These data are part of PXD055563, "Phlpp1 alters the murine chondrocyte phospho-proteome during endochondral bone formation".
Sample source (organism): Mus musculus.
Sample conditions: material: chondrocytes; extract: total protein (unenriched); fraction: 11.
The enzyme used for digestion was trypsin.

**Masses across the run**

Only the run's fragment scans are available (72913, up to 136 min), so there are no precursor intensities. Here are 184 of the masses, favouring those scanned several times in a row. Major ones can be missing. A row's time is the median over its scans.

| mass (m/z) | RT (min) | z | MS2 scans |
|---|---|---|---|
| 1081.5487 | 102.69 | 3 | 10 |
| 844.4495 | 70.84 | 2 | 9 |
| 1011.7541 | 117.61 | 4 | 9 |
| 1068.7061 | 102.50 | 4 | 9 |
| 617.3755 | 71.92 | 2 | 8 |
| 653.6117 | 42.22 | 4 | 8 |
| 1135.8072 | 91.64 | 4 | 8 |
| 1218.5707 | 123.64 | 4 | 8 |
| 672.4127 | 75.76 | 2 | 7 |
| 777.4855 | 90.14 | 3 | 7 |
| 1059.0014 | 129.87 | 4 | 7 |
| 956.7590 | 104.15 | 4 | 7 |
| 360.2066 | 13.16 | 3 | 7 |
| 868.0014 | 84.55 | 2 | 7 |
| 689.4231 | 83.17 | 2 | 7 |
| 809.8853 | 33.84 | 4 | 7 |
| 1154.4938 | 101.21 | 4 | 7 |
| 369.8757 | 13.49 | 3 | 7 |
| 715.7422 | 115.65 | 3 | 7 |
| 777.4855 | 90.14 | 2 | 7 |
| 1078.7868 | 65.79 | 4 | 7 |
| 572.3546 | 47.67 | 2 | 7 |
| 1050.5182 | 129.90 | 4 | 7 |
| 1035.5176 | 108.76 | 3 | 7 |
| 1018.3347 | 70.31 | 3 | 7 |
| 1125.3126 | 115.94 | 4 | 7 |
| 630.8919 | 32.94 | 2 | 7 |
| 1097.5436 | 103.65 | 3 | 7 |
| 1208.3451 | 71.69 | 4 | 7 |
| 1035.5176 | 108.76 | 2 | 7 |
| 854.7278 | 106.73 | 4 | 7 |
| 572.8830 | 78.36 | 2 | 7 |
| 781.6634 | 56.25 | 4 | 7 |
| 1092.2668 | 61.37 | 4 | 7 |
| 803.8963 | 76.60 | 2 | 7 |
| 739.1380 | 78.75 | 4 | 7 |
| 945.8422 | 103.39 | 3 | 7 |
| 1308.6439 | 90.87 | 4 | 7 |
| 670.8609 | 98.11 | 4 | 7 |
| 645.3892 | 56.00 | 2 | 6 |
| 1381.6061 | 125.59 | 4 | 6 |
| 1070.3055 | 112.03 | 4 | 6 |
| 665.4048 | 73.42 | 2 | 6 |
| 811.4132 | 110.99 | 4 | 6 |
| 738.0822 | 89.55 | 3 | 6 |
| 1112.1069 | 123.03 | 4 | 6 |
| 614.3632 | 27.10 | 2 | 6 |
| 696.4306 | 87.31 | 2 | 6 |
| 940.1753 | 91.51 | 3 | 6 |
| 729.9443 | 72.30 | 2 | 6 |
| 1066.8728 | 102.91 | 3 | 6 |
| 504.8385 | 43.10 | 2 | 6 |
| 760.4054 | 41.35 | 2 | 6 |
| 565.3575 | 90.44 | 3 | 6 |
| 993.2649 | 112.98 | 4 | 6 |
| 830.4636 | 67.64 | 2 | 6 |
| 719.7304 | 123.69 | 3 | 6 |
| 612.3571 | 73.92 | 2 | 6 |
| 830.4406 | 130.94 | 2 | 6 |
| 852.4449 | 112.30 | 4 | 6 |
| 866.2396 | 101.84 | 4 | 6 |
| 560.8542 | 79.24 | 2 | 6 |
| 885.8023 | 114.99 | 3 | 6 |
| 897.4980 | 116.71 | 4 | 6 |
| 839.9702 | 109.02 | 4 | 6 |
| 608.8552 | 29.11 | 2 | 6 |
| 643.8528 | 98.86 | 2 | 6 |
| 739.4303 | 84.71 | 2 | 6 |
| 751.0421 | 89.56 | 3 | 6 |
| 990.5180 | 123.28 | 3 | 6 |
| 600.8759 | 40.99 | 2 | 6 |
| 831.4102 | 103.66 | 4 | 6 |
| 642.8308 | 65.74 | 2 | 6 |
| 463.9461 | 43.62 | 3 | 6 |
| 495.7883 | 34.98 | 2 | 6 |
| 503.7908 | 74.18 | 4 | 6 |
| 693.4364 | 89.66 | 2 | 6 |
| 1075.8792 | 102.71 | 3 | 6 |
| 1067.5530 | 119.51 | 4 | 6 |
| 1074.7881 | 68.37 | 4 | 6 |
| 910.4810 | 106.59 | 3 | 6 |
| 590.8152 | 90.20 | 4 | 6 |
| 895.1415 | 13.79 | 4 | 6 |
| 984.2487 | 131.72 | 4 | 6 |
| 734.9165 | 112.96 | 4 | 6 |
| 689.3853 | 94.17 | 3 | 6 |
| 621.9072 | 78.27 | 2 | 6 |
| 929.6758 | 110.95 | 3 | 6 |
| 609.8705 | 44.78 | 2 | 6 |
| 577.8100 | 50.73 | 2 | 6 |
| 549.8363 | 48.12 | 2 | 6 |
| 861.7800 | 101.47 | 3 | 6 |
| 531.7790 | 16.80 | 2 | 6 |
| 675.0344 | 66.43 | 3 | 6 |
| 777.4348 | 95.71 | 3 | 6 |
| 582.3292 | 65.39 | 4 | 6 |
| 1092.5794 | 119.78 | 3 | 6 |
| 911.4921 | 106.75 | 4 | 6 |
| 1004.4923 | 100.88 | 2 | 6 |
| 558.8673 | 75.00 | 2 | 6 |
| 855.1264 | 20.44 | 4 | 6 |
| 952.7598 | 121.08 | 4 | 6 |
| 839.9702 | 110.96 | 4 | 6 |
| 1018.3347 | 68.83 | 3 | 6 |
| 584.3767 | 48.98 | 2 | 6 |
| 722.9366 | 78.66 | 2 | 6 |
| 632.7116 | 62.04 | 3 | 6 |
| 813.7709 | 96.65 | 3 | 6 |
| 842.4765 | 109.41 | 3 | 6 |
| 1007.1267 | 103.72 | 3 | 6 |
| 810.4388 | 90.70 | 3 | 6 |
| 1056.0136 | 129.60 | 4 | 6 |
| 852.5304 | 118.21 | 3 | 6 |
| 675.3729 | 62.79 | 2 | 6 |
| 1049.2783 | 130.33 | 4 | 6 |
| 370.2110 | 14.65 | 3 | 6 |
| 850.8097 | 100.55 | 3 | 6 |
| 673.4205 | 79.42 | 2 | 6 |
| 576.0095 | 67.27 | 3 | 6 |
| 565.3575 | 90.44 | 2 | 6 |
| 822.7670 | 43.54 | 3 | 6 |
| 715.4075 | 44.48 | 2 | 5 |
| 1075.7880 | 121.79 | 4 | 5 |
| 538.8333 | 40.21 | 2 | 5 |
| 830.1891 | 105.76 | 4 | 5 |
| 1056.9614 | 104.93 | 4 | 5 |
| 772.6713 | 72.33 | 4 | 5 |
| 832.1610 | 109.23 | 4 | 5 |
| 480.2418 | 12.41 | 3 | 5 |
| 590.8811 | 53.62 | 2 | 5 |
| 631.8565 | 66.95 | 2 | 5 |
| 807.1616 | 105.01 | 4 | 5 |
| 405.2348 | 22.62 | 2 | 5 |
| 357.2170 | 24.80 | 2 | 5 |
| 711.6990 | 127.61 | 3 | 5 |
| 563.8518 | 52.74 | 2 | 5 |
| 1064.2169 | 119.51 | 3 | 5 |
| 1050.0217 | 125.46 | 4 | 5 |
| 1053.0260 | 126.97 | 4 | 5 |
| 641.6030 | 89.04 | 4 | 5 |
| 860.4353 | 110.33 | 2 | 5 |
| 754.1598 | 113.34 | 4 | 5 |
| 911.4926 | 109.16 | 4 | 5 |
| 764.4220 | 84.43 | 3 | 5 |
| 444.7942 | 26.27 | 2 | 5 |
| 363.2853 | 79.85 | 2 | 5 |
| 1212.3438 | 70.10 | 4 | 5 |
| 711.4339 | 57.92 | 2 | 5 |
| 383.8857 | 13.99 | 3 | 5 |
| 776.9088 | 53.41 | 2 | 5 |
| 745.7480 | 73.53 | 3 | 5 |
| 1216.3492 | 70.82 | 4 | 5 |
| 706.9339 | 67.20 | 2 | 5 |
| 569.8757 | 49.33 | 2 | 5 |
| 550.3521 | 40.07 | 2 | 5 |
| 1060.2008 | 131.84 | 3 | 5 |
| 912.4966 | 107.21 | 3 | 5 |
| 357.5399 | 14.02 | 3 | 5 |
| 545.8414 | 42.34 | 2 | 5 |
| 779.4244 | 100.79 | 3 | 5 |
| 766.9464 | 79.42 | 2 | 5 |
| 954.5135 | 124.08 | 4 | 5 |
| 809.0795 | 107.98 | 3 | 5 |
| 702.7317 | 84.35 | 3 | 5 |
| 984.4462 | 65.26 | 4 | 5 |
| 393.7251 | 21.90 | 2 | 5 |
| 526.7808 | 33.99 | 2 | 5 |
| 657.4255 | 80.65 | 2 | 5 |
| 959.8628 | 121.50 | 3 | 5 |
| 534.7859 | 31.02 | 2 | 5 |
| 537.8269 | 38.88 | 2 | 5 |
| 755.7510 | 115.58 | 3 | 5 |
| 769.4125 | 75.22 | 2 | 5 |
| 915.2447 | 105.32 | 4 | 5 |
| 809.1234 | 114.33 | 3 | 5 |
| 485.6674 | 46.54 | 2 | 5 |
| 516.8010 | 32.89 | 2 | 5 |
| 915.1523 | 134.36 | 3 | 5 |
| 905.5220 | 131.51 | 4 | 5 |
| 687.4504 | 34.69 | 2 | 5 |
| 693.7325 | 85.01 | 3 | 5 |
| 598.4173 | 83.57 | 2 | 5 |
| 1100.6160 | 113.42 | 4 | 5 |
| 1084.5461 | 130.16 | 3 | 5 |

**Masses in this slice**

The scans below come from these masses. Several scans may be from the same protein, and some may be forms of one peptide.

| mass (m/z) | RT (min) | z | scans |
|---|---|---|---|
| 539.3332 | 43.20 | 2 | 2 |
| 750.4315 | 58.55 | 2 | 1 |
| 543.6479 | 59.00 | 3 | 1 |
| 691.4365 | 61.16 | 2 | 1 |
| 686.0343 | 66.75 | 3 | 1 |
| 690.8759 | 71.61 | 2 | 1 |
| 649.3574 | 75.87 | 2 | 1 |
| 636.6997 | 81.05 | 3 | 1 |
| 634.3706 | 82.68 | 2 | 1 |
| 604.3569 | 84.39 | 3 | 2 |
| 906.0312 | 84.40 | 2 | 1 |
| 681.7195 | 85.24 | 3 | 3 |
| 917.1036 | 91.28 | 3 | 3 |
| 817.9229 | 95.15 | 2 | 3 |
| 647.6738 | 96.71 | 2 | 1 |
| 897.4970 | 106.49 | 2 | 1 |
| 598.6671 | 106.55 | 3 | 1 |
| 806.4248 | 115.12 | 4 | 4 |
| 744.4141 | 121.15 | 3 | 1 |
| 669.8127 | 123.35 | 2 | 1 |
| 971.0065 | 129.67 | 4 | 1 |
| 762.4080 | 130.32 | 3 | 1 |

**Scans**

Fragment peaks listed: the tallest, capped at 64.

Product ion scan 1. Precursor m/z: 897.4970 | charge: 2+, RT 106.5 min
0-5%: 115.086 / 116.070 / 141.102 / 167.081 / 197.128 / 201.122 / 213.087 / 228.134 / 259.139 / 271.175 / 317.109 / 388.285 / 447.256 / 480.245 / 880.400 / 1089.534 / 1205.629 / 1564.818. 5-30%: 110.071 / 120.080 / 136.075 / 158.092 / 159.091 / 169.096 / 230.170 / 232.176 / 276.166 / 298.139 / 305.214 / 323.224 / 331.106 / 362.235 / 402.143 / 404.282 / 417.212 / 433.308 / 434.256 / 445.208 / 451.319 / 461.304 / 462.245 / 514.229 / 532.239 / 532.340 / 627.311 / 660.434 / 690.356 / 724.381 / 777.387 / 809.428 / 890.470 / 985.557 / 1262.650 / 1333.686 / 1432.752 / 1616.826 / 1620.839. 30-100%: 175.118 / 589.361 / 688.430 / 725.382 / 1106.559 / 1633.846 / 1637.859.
Fragment ions:
m/z 688.430: b(5)
m/z 589.361: b(4)
m/z 175.118: y(1)
m/z 1106.559: y(9)
m/z 298.139: internal PAE
m/z 362.235: b(1)
m/z 461.304: b(2)
m/z 809.428: y(6)
m/z 660.434: a(5)
m/z 305.214: intact tag
m/z 532.340: b(3)
m/z 159.091: immonium W
m/z 433.308: a(2)
m/z 532.239: internal PAEFS
m/z 1333.686: y(12)
m/z 120.080: immonium F
m/z 158.092: y(1)-NH3
m/z 1262.650: y(11)
m/z 445.208: internal PAEF
m/z 985.557: b(8)
m/z 462.245: y(3)
m/z 1432.752: y(13)
m/z 276.166: y(2)
m/z 1089.534: y(9)-NH3
m/z 1205.629: y(10)
m/z 259.139: y(2)-NH3
m/z 228.134: internal VAG
Assignment: (tmtpro)-GVAGVPAEFSIWTR
Estimated probability: 99%
Other possibilities: none

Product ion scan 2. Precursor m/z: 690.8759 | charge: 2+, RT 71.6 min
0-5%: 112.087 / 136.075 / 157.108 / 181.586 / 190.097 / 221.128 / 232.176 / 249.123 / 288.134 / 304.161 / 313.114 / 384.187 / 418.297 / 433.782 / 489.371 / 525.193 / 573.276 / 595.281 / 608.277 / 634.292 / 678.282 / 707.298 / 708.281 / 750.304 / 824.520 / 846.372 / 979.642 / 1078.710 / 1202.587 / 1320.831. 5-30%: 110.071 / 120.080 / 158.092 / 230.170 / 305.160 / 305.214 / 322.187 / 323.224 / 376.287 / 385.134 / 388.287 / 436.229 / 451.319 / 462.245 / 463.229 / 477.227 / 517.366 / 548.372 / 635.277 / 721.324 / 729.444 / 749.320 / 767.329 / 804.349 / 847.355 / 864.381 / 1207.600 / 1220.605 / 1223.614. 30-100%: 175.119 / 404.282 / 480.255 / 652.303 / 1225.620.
Fragment ions:
m/z 652.303: y(6)
m/z 480.255: y(4)
m/z 404.282: b(1)
m/z 175.119: y(1)
m/z 517.366: b(2)
m/z 305.214: intact tag
m/z 376.287: a(1)
m/z 120.080: immonium F
m/z 767.329: y(7)
m/z 864.381: y(8)
m/z 305.160: y(2)-NH3
m/z 385.134: internal PN(deam)GD
m/z 158.092: y(1)-NH3
m/z 463.229: y(4)-NH3
m/z 847.355: y(8)-NH3
m/z 635.277: y(6)-NH3
m/z 729.444: b(4)
m/z 749.320: y(7)-H2O
m/z 322.187: y(2)
m/z 462.245: y(4)-H2O
m/z 846.372: y(8)-H2O
m/z 750.304: y(7)-NH3
m/z 489.371: a(2)
m/z 634.292: y(6)-H2O
m/z 595.281: y(5)
m/z 221.128: internal TF-CO
m/z 157.108: y(1)-H2O
m/z 249.123: internal TF
m/z 112.087: immonium R-NH3
Assignment: (tmtpro)-VIPN(deam)GDGTFR
Estimated probability: 99%
Other possibilities: none

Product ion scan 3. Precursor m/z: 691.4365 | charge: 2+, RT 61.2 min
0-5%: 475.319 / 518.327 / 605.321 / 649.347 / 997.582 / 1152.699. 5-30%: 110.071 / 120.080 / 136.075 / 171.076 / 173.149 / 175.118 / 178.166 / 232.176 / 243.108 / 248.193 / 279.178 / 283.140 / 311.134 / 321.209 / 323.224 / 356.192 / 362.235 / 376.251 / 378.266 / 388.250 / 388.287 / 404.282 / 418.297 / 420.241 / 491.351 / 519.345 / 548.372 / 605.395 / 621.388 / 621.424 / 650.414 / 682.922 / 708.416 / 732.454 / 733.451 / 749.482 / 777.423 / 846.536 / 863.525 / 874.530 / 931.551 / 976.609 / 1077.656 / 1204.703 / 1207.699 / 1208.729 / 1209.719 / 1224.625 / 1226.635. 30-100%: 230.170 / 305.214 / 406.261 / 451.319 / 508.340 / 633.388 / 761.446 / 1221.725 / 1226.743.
Fragment ions:
m/z 406.261: b(1)
m/z 761.446: b(4)
m/z 508.340: y(2)
m/z 305.214: intact tag
m/z 451.319: y(1)
m/z 633.388: b(3)
m/z 621.424: y(3)
m/z 874.530: b(5)
m/z 519.345: b(2)
m/z 863.525: y(5)
m/z 378.266: a(1)
m/z 733.451: a(4)
m/z 243.108: internal NQ
m/z 749.482: y(4)
m/z 976.609: y(6)
m/z 491.351: a(2)
m/z 931.551: b(6)
m/z 356.192: internal INQ
m/z 846.536: a(5)
m/z 732.454: y(4)-NH3
m/z 605.395: a(3)
m/z 682.922: parent-NH3^2
Assignment: (tmtpro)-TINQIGK(tmtpro)
Estimated probability: 99%
Other possibilities: none

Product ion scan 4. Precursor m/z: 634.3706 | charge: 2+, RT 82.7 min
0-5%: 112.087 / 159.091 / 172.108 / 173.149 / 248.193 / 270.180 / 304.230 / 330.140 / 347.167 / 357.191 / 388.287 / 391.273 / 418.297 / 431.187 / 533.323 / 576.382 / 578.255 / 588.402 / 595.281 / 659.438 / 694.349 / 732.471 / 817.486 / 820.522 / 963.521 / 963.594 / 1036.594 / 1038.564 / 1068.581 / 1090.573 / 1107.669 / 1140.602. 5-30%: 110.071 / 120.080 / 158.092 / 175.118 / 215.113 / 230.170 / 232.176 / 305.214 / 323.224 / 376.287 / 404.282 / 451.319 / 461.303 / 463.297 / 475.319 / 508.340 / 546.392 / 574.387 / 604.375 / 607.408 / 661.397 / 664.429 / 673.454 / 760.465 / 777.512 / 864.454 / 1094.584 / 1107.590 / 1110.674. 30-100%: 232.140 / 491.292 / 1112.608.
Fragment ions:
m/z 232.140: y(2)
m/z 305.214: intact tag
m/z 574.387: b(3)
m/z 404.282: b(1)
m/z 461.303: b(2)
m/z 673.454: b(4)
m/z 175.118: y(1)
m/z 864.454: y(8)
m/z 376.287: a(1)
m/z 215.113: y(2)-NH3
m/z 120.080: immonium F
m/z 158.092: y(1)-NH3
m/z 546.392: a(3)
m/z 270.180: internal GIV
m/z 595.281: y(5)
m/z 694.349: y(6)
m/z 820.522: b(5)
m/z 431.187: y(4)-NH3
m/z 347.167: y(3)
m/z 330.140: y(3)-NH3
m/z 578.255: y(5)-NH3
m/z 1036.594: b(7)
m/z 112.087: immonium R-NH3
Assignment: (tmtpro)-VGIVFTDGR
Estimated probability: 90%
Other possibilities: (tmtpro)-VGLVFTDGR (prob. 5%)

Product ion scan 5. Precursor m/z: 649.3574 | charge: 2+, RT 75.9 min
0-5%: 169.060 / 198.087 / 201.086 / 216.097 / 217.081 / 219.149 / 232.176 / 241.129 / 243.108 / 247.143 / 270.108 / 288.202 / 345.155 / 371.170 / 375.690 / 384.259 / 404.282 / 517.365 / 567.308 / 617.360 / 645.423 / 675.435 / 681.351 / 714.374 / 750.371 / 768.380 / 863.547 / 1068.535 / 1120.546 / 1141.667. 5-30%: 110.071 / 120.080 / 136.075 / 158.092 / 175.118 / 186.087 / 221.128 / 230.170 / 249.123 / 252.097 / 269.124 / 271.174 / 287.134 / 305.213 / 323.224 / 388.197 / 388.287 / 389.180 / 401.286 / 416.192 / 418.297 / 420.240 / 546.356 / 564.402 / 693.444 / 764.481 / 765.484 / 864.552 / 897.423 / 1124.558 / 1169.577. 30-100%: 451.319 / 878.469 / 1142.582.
Fragment ions:
m/z 878.469: y(7)
m/z 175.118: y(1)
m/z 120.080: immonium F
m/z 305.213: intact tag
m/z 897.423: b(5)
m/z 401.286: y(3)
m/z 420.240: b(1)
m/z 271.174: y(2)-NH3
m/z 158.092: y(1)-NH3
m/z 681.351: b(3)
m/z 768.380: b(4)
m/z 384.259: y(3)-NH3
m/z 750.371: b(4)-H2O
m/z 567.308: b(2)
m/z 288.202: y(2)
m/z 714.374: y(6)-NH3
m/z 617.360: y(5)
Assignment: (tmtpro)-DFNSELLR
Estimated probability: 99%
Other possibilities: none

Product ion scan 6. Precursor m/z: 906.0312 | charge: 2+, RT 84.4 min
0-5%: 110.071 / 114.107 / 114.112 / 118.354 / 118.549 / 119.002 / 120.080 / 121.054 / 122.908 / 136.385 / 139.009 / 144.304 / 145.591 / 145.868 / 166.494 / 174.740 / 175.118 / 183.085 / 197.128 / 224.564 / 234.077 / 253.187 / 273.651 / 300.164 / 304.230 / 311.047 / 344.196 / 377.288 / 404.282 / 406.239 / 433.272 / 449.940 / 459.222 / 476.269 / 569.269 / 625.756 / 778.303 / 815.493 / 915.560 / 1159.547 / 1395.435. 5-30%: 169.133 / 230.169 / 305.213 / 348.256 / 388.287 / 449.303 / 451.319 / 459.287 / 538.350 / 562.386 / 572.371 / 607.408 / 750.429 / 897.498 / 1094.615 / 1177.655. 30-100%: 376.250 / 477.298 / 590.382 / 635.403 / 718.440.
Fragment ions:
m/z 635.403: y(3)
m/z 477.298: b(2)
m/z 718.440: b(4)
m/z 376.250: b(1)
m/z 590.382: b(3)
m/z 305.213: intact tag
m/z 451.319: y(1)
m/z 562.386: a(3)
m/z 750.429: y(4)
m/z 348.256: a(1)
m/z 449.303: a(2)
m/z 459.287: b(2)-H2O
m/z 897.498: y(5)
m/z 169.133: internal PV-CO
m/z 572.371: b(3)-H2O
m/z 538.350: y(2)
m/z 120.080: immonium F
m/z 197.128: internal PV
m/z 459.222: internal PVFD
m/z 815.493: b(5)
m/z 344.196: internal PVF
Assignment: (tmtpro)-ATIQPVFDPSK(tmtpro)
Estimated probability: 99%
Other possibilities: none

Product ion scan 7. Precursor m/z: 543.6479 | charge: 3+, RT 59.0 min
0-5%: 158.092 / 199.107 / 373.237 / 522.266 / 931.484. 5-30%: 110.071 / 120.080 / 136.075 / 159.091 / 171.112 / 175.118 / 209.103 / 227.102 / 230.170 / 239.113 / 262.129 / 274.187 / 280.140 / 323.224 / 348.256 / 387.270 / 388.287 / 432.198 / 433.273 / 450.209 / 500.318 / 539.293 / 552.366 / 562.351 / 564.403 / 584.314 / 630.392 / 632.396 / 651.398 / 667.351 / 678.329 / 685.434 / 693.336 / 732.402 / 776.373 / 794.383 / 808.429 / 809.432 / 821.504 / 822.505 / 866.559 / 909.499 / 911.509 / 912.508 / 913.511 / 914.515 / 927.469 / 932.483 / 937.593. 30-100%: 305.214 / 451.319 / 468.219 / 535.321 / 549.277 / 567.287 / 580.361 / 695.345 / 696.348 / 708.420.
Fragment ions:
m/z 451.319: y(1)
m/z 708.420: y(4)
m/z 567.287: b(6)
m/z 695.345: b(7)
m/z 580.361: y(2)
m/z 549.277: b(6)-H2O
m/z 468.219: b(5)
m/z 305.214: intact tag
m/z 450.209: b(5)-H2O
m/z 562.351: y(2)-H2O
m/z 110.071: immonium H
m/z 209.103: b(2)
m/z 651.398: y(3)
m/z 808.429: b(8)
m/z 262.129: b(3)-H2O
m/z 667.351: a(7)
m/z 171.112: internal LG
m/z 821.504: y(5)
m/z 280.140: b(3)
m/z 539.293: a(6)
Assignment: HAASTVQILGAEK(tmtpro)
Estimated probability: 99%
Other possibilities: none

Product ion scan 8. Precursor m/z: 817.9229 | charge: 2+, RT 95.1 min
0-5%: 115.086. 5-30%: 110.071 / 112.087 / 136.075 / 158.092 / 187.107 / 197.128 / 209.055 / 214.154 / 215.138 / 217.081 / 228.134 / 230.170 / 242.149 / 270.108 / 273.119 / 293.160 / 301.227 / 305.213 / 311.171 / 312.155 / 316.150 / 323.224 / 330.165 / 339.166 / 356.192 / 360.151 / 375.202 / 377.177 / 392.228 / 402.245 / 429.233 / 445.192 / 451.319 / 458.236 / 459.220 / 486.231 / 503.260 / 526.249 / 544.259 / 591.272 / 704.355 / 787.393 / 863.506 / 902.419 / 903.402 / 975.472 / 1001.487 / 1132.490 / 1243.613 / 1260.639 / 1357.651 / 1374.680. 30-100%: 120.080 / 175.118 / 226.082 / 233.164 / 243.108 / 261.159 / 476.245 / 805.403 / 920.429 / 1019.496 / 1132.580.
Fragment ions:
m/z 1019.496: y(9)
m/z 233.164: a(2)
m/z 476.245: y(4)
m/z 120.080: immonium F
m/z 175.118: y(1)
m/z 805.403: y(7)
m/z 243.108: internal NQ
m/z 920.429: y(8)
m/z 1132.580: y(10)
m/z 261.159: b(2)
m/z 356.192: internal INQ
m/z 591.272: y(5)
m/z 375.202: b(3)
m/z 330.165: internal DTL
m/z 1374.680: y(12)
m/z 503.260: b(4)
m/z 360.151: y(3)-NH3
m/z 377.177: y(3)
m/z 445.192: internal DTLD
m/z 1001.487: y(9)-H2O
m/z 214.154: internal QI-CO
m/z 158.092: y(1)-NH3
m/z 228.134: internal IN
m/z 316.150: internal VDT
m/z 187.107: internal VS
m/z 704.355: y(6)
m/z 273.119: y(2)-NH3
m/z 429.233: internal IVDT
m/z 312.155: internal DTL-H2O
m/z 458.236: y(4)-H2O
m/z 217.081: internal DT
m/z 902.419: y(8)-H2O
m/z 459.220: y(4)-NH3
m/z 1357.651: y(12)-NH3
m/z 1243.613: y(11)-NH3
m/z 112.087: immonium R-NH3
m/z 787.393: y(7)-H2O
m/z 903.402: y(8)-NH3
m/z 486.231: b(4)-NH3
m/z 1260.639: y(11)
m/z 215.138: internal TL
m/z 242.149: internal QI
m/z 197.128: internal TL-H2O
Assignment: FINQIVDTLDVSDR
Estimated probability: 99%
Other possibilities: none

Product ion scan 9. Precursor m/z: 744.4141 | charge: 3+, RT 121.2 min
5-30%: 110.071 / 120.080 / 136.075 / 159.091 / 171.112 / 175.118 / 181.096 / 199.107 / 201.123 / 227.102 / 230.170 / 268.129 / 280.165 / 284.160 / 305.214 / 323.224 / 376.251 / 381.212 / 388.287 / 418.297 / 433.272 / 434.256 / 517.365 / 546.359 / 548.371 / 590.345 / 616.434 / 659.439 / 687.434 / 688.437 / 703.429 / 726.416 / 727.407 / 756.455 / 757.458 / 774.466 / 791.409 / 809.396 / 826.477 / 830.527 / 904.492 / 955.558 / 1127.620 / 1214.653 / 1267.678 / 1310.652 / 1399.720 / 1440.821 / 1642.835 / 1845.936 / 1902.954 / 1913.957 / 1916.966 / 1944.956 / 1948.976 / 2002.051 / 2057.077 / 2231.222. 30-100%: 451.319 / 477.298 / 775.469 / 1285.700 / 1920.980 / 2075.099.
Fragment ions:
m/z 451.319: y(1)
m/z 2231.222: parent
m/z 305.214: intact tag
m/z 791.409: b(4)
m/z 1440.821: y(10)
m/z 434.256: b(1)
m/z 1214.653: y(8)
m/z 1127.620: y(7)
m/z 904.492: b(5)
Assignment: (tmtpro)-ELEDLLSPLEESVK(tmtpro) + a sodium ion in place of a proton (+21.982 Da) (site open)
Estimated probability: 40%
Other possibilities: none of these (prob. 60%)

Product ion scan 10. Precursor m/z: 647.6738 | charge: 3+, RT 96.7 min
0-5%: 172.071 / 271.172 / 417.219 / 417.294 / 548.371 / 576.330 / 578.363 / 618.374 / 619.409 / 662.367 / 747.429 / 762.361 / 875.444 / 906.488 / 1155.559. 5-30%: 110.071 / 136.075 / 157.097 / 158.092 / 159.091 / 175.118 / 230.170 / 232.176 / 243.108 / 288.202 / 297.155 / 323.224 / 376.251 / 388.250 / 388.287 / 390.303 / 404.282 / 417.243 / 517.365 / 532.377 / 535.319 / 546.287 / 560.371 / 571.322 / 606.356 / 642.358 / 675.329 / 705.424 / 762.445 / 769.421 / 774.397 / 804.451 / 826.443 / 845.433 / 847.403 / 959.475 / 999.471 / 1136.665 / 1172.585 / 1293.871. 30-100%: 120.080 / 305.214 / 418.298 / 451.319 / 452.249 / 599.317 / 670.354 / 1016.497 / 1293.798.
Fragment ions:
m/z 670.354: b(3)
m/z 305.214: intact tag
m/z 599.317: b(2)
m/z 120.080: immonium F
m/z 1016.497: y(9)
m/z 452.249: b(1)
m/z 826.443: b(5)
m/z 774.397: y(6)
m/z 675.329: y(5)
m/z 175.118: y(1)
m/z 1172.585: y(11)
m/z 288.202: y(2)
m/z 762.445: b(5)-CH4SO
m/z 606.356: b(3)-CH4SO
m/z 769.421: b(4)
m/z 845.433: y(7)
m/z 546.287: y(4)
m/z 959.475: y(8)
m/z 999.471: y(9)-NH3
m/z 417.243: y(3)
m/z 535.319: b(2)-CH4SO
m/z 571.322: a(2)
m/z 158.092: y(1)-NH3
m/z 705.424: b(4)-CH4SO
m/z 243.108: internal GNA
m/z 642.358: a(3)
m/z 157.097: internal VG
m/z 1155.559: y(11)-NH3
m/z 172.071: internal GN
m/z 271.172: y(2)-NH3
Assignment: (tmtpro)-M(ox)FAVGVGNAVEEELR
Estimated probability: 99%
Other possibilities: none

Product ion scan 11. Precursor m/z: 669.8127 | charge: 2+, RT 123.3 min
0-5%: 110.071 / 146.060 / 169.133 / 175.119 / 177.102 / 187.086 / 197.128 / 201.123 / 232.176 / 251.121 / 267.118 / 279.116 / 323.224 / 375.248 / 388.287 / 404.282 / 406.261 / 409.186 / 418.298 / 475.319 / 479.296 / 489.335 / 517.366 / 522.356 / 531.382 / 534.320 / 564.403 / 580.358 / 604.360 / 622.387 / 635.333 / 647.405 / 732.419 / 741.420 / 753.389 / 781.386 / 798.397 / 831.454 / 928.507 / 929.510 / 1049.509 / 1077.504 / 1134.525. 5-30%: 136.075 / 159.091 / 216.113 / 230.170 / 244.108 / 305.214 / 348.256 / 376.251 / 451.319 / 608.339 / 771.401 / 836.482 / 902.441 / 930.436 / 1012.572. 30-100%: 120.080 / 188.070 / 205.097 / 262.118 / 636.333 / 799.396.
Fragment ions:
m/z 636.333: b(3)
m/z 799.396: b(4)
m/z 120.080: immonium F
m/z 262.118: y(2)
m/z 205.097: y(1)
m/z 930.436: b(5)
m/z 376.251: b(1)
m/z 771.401: a(4)
m/z 136.075: immonium Y
m/z 159.091: immonium W
m/z 608.339: a(3)
m/z 902.441: a(5)
m/z 305.214: intact tag
m/z 244.108: y(2)-H2O
m/z 348.256: a(1)
m/z 251.121: internal MF-CO
m/z 1049.509: a(6)
m/z 1077.504: b(6)
m/z 187.086: y(1)-H2O
m/z 479.296: a(2)
m/z 409.186: y(3)
m/z 1134.525: b(7)
m/z 781.386: b(4)-H2O
m/z 279.116: internal MF
Assignment: (tmtpro)-AMEYMFGW
Estimated probability: 99%
Other possibilities: none

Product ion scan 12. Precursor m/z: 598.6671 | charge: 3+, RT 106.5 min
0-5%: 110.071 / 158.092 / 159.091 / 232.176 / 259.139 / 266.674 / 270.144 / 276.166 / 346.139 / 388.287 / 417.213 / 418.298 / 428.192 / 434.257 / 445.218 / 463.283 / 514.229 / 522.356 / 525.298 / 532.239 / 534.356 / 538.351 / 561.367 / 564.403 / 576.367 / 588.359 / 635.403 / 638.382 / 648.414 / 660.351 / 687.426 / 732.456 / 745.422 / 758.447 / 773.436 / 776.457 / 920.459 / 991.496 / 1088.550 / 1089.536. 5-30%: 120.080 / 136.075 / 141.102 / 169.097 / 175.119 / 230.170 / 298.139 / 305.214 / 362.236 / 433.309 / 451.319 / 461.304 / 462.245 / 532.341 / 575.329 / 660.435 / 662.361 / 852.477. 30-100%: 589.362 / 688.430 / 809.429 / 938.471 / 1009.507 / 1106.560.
Same neutral mass as scan 1, at another charge and at about the same time. Recurring here: that scan's b(3), b(4), b(5), y(1), y(2), y(3), y(6) and y(9).
Fragment ions:
m/z 589.362: b(4)
m/z 1106.560: y(9)
m/z 1009.507: y(8)
m/z 688.430: b(5)
m/z 938.471: y(7)
m/z 809.429: y(6)
m/z 662.361: y(5)
m/z 660.435: a(5)
m/z 461.304: b(2)
m/z 532.341: b(3)
m/z 169.097: internal PA
m/z 141.102: internal PA-CO
m/z 298.139: internal PAE
m/z 362.236: b(1)
m/z 462.245: y(3)
m/z 175.119: y(1)
m/z 575.329: y(4)
m/z 120.080: immonium F
m/z 433.309: a(2)
m/z 305.214: intact tag
m/z 920.459: y(7)-H2O
m/z 445.218: y(3)-NH3
m/z 159.091: immonium W
m/z 276.166: y(2)
m/z 259.139: y(2)-NH3
m/z 991.496: y(8)-H2O
m/z 532.239: internal PAEFS
m/z 561.367: a(4)
m/z 1089.536: y(9)-NH3
m/z 1088.550: y(9)-H2O
m/z 158.092: y(1)-NH3
Assignment: (tmtpro)-GVAGVPAEFSIWTR
Estimated probability: 99%
Other possibilities: none

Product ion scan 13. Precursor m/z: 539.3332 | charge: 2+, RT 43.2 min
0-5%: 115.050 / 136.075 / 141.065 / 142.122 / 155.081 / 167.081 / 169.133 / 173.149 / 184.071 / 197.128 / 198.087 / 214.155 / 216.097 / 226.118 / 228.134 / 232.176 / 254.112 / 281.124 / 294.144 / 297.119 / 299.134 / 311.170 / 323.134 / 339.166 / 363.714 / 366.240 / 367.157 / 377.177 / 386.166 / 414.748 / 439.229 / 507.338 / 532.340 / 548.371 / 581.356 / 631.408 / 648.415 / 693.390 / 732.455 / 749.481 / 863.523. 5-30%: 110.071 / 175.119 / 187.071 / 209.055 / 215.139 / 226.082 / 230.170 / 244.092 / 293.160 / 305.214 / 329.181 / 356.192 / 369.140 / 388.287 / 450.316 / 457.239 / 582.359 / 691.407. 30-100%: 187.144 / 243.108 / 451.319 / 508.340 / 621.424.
Against scan 3, the neutral mass is about 304.21 Da lighter. Recurring here: scan 3's y(1), y(2), y(3), y(4) and y(5). Moved by the same mass: scan 3's b(2) to 215.139, b(3) to 329.181, b(4) to 457.239.
Fragment ions:
m/z 508.340: y(2)
m/z 187.144: a(2)
m/z 451.319: y(1)
m/z 621.424: y(3)
m/z 243.108: internal NQ
m/z 215.139: b(2)
m/z 305.214: intact tag
m/z 329.181: b(3)
m/z 457.239: b(4)
m/z 356.192: internal INQ
m/z 197.128: b(2)-H2O
m/z 732.455: y(4)-NH3
m/z 749.481: y(4)
m/z 311.170: b(3)-H2O
m/z 863.523: y(5)
m/z 228.134: internal IN
m/z 439.229: b(4)-H2O
Assignment: TINQIGK(tmtpro)
Estimated probability: 98%
Other possibilities: none

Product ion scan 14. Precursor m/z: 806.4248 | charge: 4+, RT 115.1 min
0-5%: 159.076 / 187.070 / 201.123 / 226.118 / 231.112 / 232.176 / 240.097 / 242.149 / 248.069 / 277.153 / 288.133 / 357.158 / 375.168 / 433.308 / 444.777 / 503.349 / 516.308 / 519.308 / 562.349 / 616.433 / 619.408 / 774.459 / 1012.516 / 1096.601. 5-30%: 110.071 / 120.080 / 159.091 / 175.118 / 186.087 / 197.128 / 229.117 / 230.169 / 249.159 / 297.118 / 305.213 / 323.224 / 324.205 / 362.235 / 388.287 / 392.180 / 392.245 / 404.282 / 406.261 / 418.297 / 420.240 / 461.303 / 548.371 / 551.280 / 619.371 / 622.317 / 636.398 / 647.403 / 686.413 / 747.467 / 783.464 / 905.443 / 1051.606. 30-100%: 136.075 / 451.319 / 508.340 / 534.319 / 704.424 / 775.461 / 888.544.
Fragment ions:
m/z 775.461: b(5)
m/z 704.424: b(4)
m/z 888.544: b(6)
m/z 508.340: y(2)
m/z 136.075: immonium Y
m/z 534.319: b(2)
m/z 451.319: y(1)
m/z 305.213: intact tag
m/z 120.080: immonium F
m/z 647.403: b(3)
m/z 159.091: immonium W
m/z 783.464: y(4)
m/z 636.398: y(3)
m/z 747.467: a(5)
m/z 1051.606: b(7)
m/z 686.413: b(4)-H2O
m/z 249.159: internal IY-CO
m/z 406.261: b(1)
m/z 392.180: internal YID
m/z 619.371: y(3)-NH3
m/z 186.087: internal GQ
m/z 229.117: internal ID
m/z 277.153: internal IY
m/z 516.308: b(2)-H2O
m/z 357.158: internal C(cam)LT-H2O
m/z 159.076: internal AS
m/z 187.070: internal DA
m/z 288.133: internal TW
m/z 248.069: internal SC(cam)
m/z 433.308: y(1)-H2O
m/z 375.168: internal C(cam)LT
m/z 242.149: internal QL
m/z 1096.601: y(7)
m/z 201.123: internal ID-CO
m/z 619.408: a(3)
Assignment: (tmtpro)-TQLGAIYIDASC(cam)LTWEGQQFQGK(tmtpro)
Estimated probability: 99%
Other possibilities: none

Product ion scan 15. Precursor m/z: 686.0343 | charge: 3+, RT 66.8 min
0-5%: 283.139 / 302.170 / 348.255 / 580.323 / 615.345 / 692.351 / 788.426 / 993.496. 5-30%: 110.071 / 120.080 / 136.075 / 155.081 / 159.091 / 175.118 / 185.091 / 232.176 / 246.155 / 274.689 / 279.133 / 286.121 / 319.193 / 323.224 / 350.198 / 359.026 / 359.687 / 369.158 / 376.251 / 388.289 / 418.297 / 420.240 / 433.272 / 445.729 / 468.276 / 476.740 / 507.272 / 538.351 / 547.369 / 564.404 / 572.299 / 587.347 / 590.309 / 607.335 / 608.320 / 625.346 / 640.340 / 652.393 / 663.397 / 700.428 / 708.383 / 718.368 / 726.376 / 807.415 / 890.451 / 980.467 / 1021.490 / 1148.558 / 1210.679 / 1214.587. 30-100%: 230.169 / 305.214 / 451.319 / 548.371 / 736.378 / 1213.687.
Fragment ions:
m/z 548.371: y(2)
m/z 736.378: b(4)
m/z 451.319: y(1)
m/z 305.214: intact tag
m/z 890.451: b(6)
m/z 608.320: b(3)
m/z 708.383: a(4)
m/z 155.081: internal PG
m/z 420.240: b(1)
m/z 274.689: y(2)^2
m/z 718.368: b(4)-H2O
m/z 590.309: b(3)-H2O
m/z 663.397: y(3)
m/z 507.272: b(2)
m/z 1021.490: b(7)
m/z 286.121: internal PGM
m/z 580.323: a(3)
m/z 993.496: a(7)
m/z 283.139: internal QPG
Assignment: (tmtpro)-DSTQPGMTTGLDPK(tmtpro)
Estimated probability: 99%
Other possibilities: none

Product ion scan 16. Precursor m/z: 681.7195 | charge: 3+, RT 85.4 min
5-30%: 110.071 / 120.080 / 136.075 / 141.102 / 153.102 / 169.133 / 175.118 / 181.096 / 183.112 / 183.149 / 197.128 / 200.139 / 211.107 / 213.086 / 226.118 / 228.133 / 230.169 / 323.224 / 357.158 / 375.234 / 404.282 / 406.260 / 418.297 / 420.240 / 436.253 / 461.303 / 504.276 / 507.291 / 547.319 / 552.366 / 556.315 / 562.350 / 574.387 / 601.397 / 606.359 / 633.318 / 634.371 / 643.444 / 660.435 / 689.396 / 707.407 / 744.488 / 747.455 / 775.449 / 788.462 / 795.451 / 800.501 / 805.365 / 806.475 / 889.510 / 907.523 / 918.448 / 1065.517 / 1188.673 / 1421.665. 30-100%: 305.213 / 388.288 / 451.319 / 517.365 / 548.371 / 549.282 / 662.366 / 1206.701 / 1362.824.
Fragment ions:
m/z 305.213: intact tag
m/z 548.371: y(2)
m/z 451.319: y(1)
m/z 136.075: immonium Y
m/z 707.407: b(4)
m/z 606.359: b(3)
m/z 507.291: b(2)
m/z 689.396: b(4)-H2O
m/z 436.253: b(1)
m/z 889.510: b(6)-H2O
m/z 907.523: b(6)
m/z 806.475: b(5)
m/z 788.462: b(5)-H2O
m/z 744.488: y(4)
m/z 795.451: y(13)-H2O^2
Assignment: (tmtpro)-MAVTVTYGGDPVPK(tmtpro)
Estimated probability: 99%
Other possibilities: none

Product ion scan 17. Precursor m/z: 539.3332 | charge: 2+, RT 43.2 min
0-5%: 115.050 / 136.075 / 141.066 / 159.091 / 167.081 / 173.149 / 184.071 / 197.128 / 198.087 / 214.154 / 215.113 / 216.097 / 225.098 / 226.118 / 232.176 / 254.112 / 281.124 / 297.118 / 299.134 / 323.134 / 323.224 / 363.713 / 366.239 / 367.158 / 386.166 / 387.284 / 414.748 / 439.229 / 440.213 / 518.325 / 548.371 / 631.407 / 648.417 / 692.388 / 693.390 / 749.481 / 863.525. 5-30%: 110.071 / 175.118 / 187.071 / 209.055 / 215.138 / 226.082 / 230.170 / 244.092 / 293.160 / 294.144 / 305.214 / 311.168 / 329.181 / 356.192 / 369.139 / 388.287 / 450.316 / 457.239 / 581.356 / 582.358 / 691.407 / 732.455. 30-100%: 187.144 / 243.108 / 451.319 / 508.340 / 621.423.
Same precursor as scan 13 and at about the same time. Shared peaks include scan 13's b(2), b(3), b(4), y(1), y(2), y(3), y(4) and y(5).
Fragment ions:
m/z 508.340: y(2)
m/z 187.144: a(2)
m/z 451.319: y(1)
m/z 621.423: y(3)
m/z 243.108: internal NQ
m/z 215.138: b(2)
m/z 305.214: intact tag
m/z 329.181: b(3)
m/z 732.455: y(4)-NH3
m/z 311.168: b(3)-H2O
m/z 356.192: internal INQ
m/z 457.239: b(4)
m/z 749.481: y(4)
m/z 197.128: b(2)-H2O
m/z 863.525: y(5)
m/z 215.113: internal NQ-CO
m/z 440.213: b(4)-NH3
m/z 439.229: b(4)-H2O
Assignment: TINQIGK(tmtpro)
Estimated probability: 98%
Other possibilities: none

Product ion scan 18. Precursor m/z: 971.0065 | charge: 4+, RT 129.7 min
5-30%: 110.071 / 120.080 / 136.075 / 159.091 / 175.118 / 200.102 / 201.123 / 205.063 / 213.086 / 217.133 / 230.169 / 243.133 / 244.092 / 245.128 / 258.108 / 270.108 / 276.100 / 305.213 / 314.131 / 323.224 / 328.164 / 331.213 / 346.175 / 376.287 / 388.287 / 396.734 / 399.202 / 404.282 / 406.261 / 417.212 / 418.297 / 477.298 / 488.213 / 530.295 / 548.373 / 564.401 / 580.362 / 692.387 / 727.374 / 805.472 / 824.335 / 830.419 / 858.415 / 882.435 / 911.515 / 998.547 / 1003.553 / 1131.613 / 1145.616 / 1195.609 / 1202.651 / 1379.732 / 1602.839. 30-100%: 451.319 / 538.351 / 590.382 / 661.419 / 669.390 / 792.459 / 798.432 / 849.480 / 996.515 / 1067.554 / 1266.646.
Fragment ions:
m/z 849.480: b(6)
m/z 661.419: b(4)
m/z 451.319: y(1)
m/z 1266.646: b(10)
m/z 996.515: b(7)
m/z 538.351: y(2)
m/z 590.382: b(3)
m/z 792.459: b(5)
m/z 669.390: y(3)
m/z 1067.554: b(8)
m/z 798.432: y(4)
m/z 305.213: intact tag
m/z 1131.613: b(9)-CH4SO
m/z 477.298: b(2)
m/z 120.080: immonium F
m/z 998.547: y(6)
m/z 1195.609: b(9)
m/z 1202.651: b(10)-CH4SO
m/z 417.212: internal PFTA
m/z 1145.616: y(7)
m/z 314.131: internal PDT
m/z 911.515: y(5)
m/z 1379.732: b(11)
m/z 205.063: internal GM(ox)
m/z 328.164: internal TPF-H2O
m/z 530.295: internal PFTAI
m/z 245.128: internal PF
m/z 217.133: internal PF-CO
m/z 200.102: internal AQ
m/z 270.108: internal GPD
m/z 213.086: internal PD
m/z 243.133: internal EI
m/z 346.175: internal TPF
m/z 1003.553: b(8)-CH4SO
m/z 406.261: b(1)
m/z 201.123: internal SL
m/z 1602.839: y(12)
m/z 276.100: internal GM(ox)A
Assignment: (tmtpro)-TAIAMGM(ox)AQALGPDTPFTAIAGSEIFSLEMSK(tmtpro)
Estimated probability: 99%
Other possibilities: none

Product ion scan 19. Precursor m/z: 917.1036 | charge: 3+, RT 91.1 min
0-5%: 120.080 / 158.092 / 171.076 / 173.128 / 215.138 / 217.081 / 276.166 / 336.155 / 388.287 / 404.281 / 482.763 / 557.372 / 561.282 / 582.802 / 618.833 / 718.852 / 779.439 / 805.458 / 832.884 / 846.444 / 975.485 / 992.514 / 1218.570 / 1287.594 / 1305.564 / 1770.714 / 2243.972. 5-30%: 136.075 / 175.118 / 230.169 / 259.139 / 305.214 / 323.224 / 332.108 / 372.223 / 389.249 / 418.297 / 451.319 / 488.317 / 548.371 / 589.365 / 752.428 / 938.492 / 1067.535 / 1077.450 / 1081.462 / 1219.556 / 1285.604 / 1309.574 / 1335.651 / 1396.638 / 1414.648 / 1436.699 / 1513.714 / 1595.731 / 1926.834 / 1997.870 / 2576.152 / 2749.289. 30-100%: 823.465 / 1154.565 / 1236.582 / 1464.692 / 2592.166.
Fragment ions:
m/z 1236.582: b(7)
m/z 823.465: y(7)
m/z 1464.692: b(9)
m/z 1154.565: y(10)
m/z 175.118: y(1)
m/z 1285.604: y(11)
m/z 1926.834: b(13)
m/z 938.492: y(8)
m/z 1513.714: y(13)
m/z 136.075: immonium Y
m/z 1335.651: b(8)
m/z 1414.648: y(12)
m/z 1595.731: b(10)
m/z 1067.535: y(9)
m/z 752.428: y(6)
m/z 305.214: intact tag
m/z 1219.556: b(7)-NH3
m/z 589.365: y(5)
m/z 418.297: b(1)
m/z 389.249: y(3)
m/z 332.108: internal SED
m/z 2749.289: parent
m/z 1436.699: a(9)
m/z 488.317: y(4)
m/z 1997.870: b(14)
m/z 372.223: y(3)-NH3
m/z 259.139: y(2)-NH3
m/z 1396.638: y(12)-H2O
m/z 561.282: b(6)^2
m/z 158.092: y(1)-NH3
m/z 992.514: b(5)
m/z 2243.972: b(16)-H2O
m/z 846.444: b(4)-NH3
m/z 336.155: internal AYT
m/z 1218.570: b(7)-H2O
m/z 557.372: b(2)-NH3
m/z 975.485: b(5)-NH3
m/z 215.138: internal LT
m/z 217.081: internal SE
m/z 805.458: y(7)-H2O
m/z 832.884: b(11)-H2O^2
m/z 276.166: y(2)
Assignment: (tmtpro)-IRC(cam)EEEDVEMSEDAYTVLTR
Estimated probability: 99%
Other possibilities: none

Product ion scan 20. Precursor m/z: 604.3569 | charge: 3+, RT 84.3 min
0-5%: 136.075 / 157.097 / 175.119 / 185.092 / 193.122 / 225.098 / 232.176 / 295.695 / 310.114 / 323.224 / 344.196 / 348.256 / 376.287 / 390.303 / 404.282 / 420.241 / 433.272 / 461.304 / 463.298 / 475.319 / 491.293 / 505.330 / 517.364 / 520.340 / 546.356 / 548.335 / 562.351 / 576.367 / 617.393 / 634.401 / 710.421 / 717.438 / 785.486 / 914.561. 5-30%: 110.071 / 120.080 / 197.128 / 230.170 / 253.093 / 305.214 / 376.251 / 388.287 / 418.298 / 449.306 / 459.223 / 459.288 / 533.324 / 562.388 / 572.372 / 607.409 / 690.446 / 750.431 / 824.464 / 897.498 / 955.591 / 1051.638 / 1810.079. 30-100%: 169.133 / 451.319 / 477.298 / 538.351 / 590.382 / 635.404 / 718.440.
The same neutral mass as scan 6, at another charge and at about the same time. Shared peaks include scan 6's b(2), b(3), b(4), y(1), y(2), y(3), y(4) and y(5).
Fragment ions:
m/z 718.440: b(4)
m/z 635.404: y(3)
m/z 477.298: b(2)
m/z 590.382: b(3)
m/z 538.351: y(2)
m/z 169.133: internal PV-CO
m/z 451.319: y(1)
m/z 376.251: b(1)
m/z 572.372: b(3)-H2O
m/z 459.288: b(2)-H2O
m/z 197.128: internal PV
m/z 305.214: intact tag
m/z 120.080: immonium F
m/z 690.446: a(4)
m/z 562.388: a(3)
m/z 750.431: y(4)
m/z 459.223: internal PVFD
m/z 897.498: y(5)
m/z 449.306: a(2)
m/z 348.256: a(1)
m/z 185.092: internal PS
m/z 914.561: b(6)
m/z 520.340: y(2)-H2O
m/z 157.097: internal PS-CO
m/z 344.196: internal PVF
m/z 617.393: y(3)-H2O
Assignment: (tmtpro)-ATIQPVFDPSK(tmtpro)
Estimated probability: 99%
Other possibilities: none

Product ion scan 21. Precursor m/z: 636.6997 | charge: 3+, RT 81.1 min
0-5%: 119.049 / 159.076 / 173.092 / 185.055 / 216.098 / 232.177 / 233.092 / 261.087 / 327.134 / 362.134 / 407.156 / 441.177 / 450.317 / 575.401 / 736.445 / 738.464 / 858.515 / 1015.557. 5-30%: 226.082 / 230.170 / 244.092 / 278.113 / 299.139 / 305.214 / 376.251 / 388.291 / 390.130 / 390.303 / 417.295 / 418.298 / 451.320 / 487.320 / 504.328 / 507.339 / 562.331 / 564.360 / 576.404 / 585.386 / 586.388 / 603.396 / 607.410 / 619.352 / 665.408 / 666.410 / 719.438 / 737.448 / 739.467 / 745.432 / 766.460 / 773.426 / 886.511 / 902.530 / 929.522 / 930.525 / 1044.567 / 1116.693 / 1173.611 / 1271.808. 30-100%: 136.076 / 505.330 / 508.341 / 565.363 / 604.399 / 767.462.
Fragment ions:
m/z 508.341: y(2)
m/z 451.320: y(1)
m/z 773.426: b(5)
m/z 619.352: b(3)
m/z 305.214: intact tag
m/z 1173.611: b(9)
m/z 376.251: b(1)
m/z 607.410: y(3)
m/z 562.331: b(2)
m/z 886.511: b(6)
m/z 745.432: a(5)
m/z 1015.557: b(7)
m/z 858.515: a(6)
Assignment: (tmtpro)-AWGPGLETGQVGK(tmtpro)
Estimated probability: 99%
Other possibilities: none
Another precursor seems to contribute: (tmtpro)-ISVYYNEATGGK(tmtpro) (3+, m/z 637.36): b(2) 505.330, y(3) 565.363, b(3) 604.399, y(4) 666.410, y(5) 737.448, b(4) 767.462, b(5) 930.525, b(6) 1044.567

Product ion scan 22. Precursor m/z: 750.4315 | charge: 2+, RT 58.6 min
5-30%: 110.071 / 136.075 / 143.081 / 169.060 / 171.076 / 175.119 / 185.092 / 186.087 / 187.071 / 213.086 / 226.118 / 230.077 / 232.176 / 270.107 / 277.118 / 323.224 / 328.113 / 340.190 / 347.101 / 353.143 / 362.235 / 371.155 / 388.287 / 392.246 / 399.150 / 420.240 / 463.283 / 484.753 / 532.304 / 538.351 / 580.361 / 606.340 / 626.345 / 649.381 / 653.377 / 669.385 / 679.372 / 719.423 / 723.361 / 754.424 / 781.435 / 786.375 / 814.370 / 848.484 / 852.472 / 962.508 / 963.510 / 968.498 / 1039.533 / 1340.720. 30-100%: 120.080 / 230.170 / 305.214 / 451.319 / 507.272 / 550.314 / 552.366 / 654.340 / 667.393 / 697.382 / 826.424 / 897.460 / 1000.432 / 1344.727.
Fragment ions:
m/z 507.272: b(2)
m/z 451.319: y(1)
m/z 305.214: intact tag
m/z 538.351: y(2)
m/z 606.340: b(3)
m/z 719.423: b(4)
m/z 653.377: y(3)
m/z 392.246: b(1)
m/z 781.435: y(4)
m/z 962.508: b(6)
Assignment: (tmtpro)-SDVLQDSK(tmtpro)
Estimated probability: 99%
Other possibilities: none

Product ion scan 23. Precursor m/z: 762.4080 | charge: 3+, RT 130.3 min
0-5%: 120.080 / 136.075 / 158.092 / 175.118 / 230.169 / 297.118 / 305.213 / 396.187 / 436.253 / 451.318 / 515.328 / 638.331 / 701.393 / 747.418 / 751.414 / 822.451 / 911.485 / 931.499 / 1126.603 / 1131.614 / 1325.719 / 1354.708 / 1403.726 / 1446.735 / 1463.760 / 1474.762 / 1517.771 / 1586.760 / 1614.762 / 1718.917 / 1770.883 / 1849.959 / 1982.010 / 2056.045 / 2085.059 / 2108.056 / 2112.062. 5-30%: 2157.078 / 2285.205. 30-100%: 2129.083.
Fragment ions: -
Assignment: no peptide assigned

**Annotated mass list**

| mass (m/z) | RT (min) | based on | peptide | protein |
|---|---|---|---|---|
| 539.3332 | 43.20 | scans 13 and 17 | TINQIGK(tmtpro) | Matn1 |
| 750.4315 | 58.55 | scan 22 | (tmtpro)-SDVLQDSK(tmtpro) | Med17 |
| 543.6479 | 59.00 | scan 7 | HAASTVQILGAEK(tmtpro) | Nop58 |
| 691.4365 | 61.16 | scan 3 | (tmtpro)-TINQIGK(tmtpro) | Matn1 |
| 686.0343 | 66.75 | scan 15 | (tmtpro)-DSTQPGMTTGLDPK(tmtpro) | Limd1 |
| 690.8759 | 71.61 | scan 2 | (tmtpro)-VIPN(deam)GDGTFR | Flnc |
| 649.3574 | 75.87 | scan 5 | (tmtpro)-DFNSELLR | Med17 |
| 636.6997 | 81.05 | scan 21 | (tmtpro)-AWGPGLETGQVGK(tmtpro) | Flnc |
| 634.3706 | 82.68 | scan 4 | (tmtpro)-VGIVFTDGR | Matn1 (or a close relative) |
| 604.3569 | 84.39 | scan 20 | (tmtpro)-ATIQPVFDPSK(tmtpro) | Flnc |
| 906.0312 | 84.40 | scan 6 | (tmtpro)-ATIQPVFDPSK(tmtpro) | Flnc |
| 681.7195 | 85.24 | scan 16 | (tmtpro)-MAVTVTYGGDPVPK(tmtpro) | Flnc |
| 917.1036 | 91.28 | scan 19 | (tmtpro)-IRC(cam)EEEDVEMSEDAYTVLTR | Ruvbl2 |
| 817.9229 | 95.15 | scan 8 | FINQIVDTLDVSDR | Matn1 |
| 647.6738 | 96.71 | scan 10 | (tmtpro)-M(ox)FAVGVGNAVEEELR | Matn1 |
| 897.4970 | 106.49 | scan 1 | (tmtpro)-GVAGVPAEFSIWTR | Flnc |
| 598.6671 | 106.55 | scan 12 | (tmtpro)-GVAGVPAEFSIWTR | Flnc |
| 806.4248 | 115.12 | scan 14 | (tmtpro)-TQLGAIYIDASC(cam)LTWEGQQFQGK(tmtpro) | Nutf2 |
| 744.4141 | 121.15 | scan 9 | (tmtpro)-ELEDLLSPLEESVK(tmtpro) with a sodium ion in place of a proton (+21.982 Da) (unlocalised) (only a guess) | Nup62, if the peptide is right |
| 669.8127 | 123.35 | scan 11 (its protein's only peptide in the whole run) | (tmtpro)-AMEYMFGW | Nup35 (rests on one peptide) |
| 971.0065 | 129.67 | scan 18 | (tmtpro)-TAIAMGM(ox)AQALGPDTPFTAIAGSEIFSLEMSK(tmtpro) | Ruvbl2 |
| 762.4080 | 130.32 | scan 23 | not assigned | - |

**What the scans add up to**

- Scans 1, 2, 6, 12, 16, 20 and 21: 5 peptides of Filamin-C (Flnc, Q8VHX6). These scans cover residues 577-589, 719-728, 941-954, 1148-1158 and 2328-2341 of its 2726 residues.
- Scans 3, 4, 8, 10, 13 and 17: 4 peptides of Matrilin-1 (Matn1, P51942). These scans cover residues 301-314, 383-391, 410-424 and 443-449 of its 500 residues. 1 of the peptides could also come from a close relative.
- Scans 5 and 22: 2 peptides of Mediator of RNA polymerase II transcription subunit 17 (Med17, Q8VCD5). These scans cover residues 180-187 and 605-612 of its 649 residues.
- Scans 18 and 19: 2 peptides of RuvB-like 2 (Ruvbl2, Q9WTM5). These scans cover residues 84-115 and 373-392 of its 463 residues.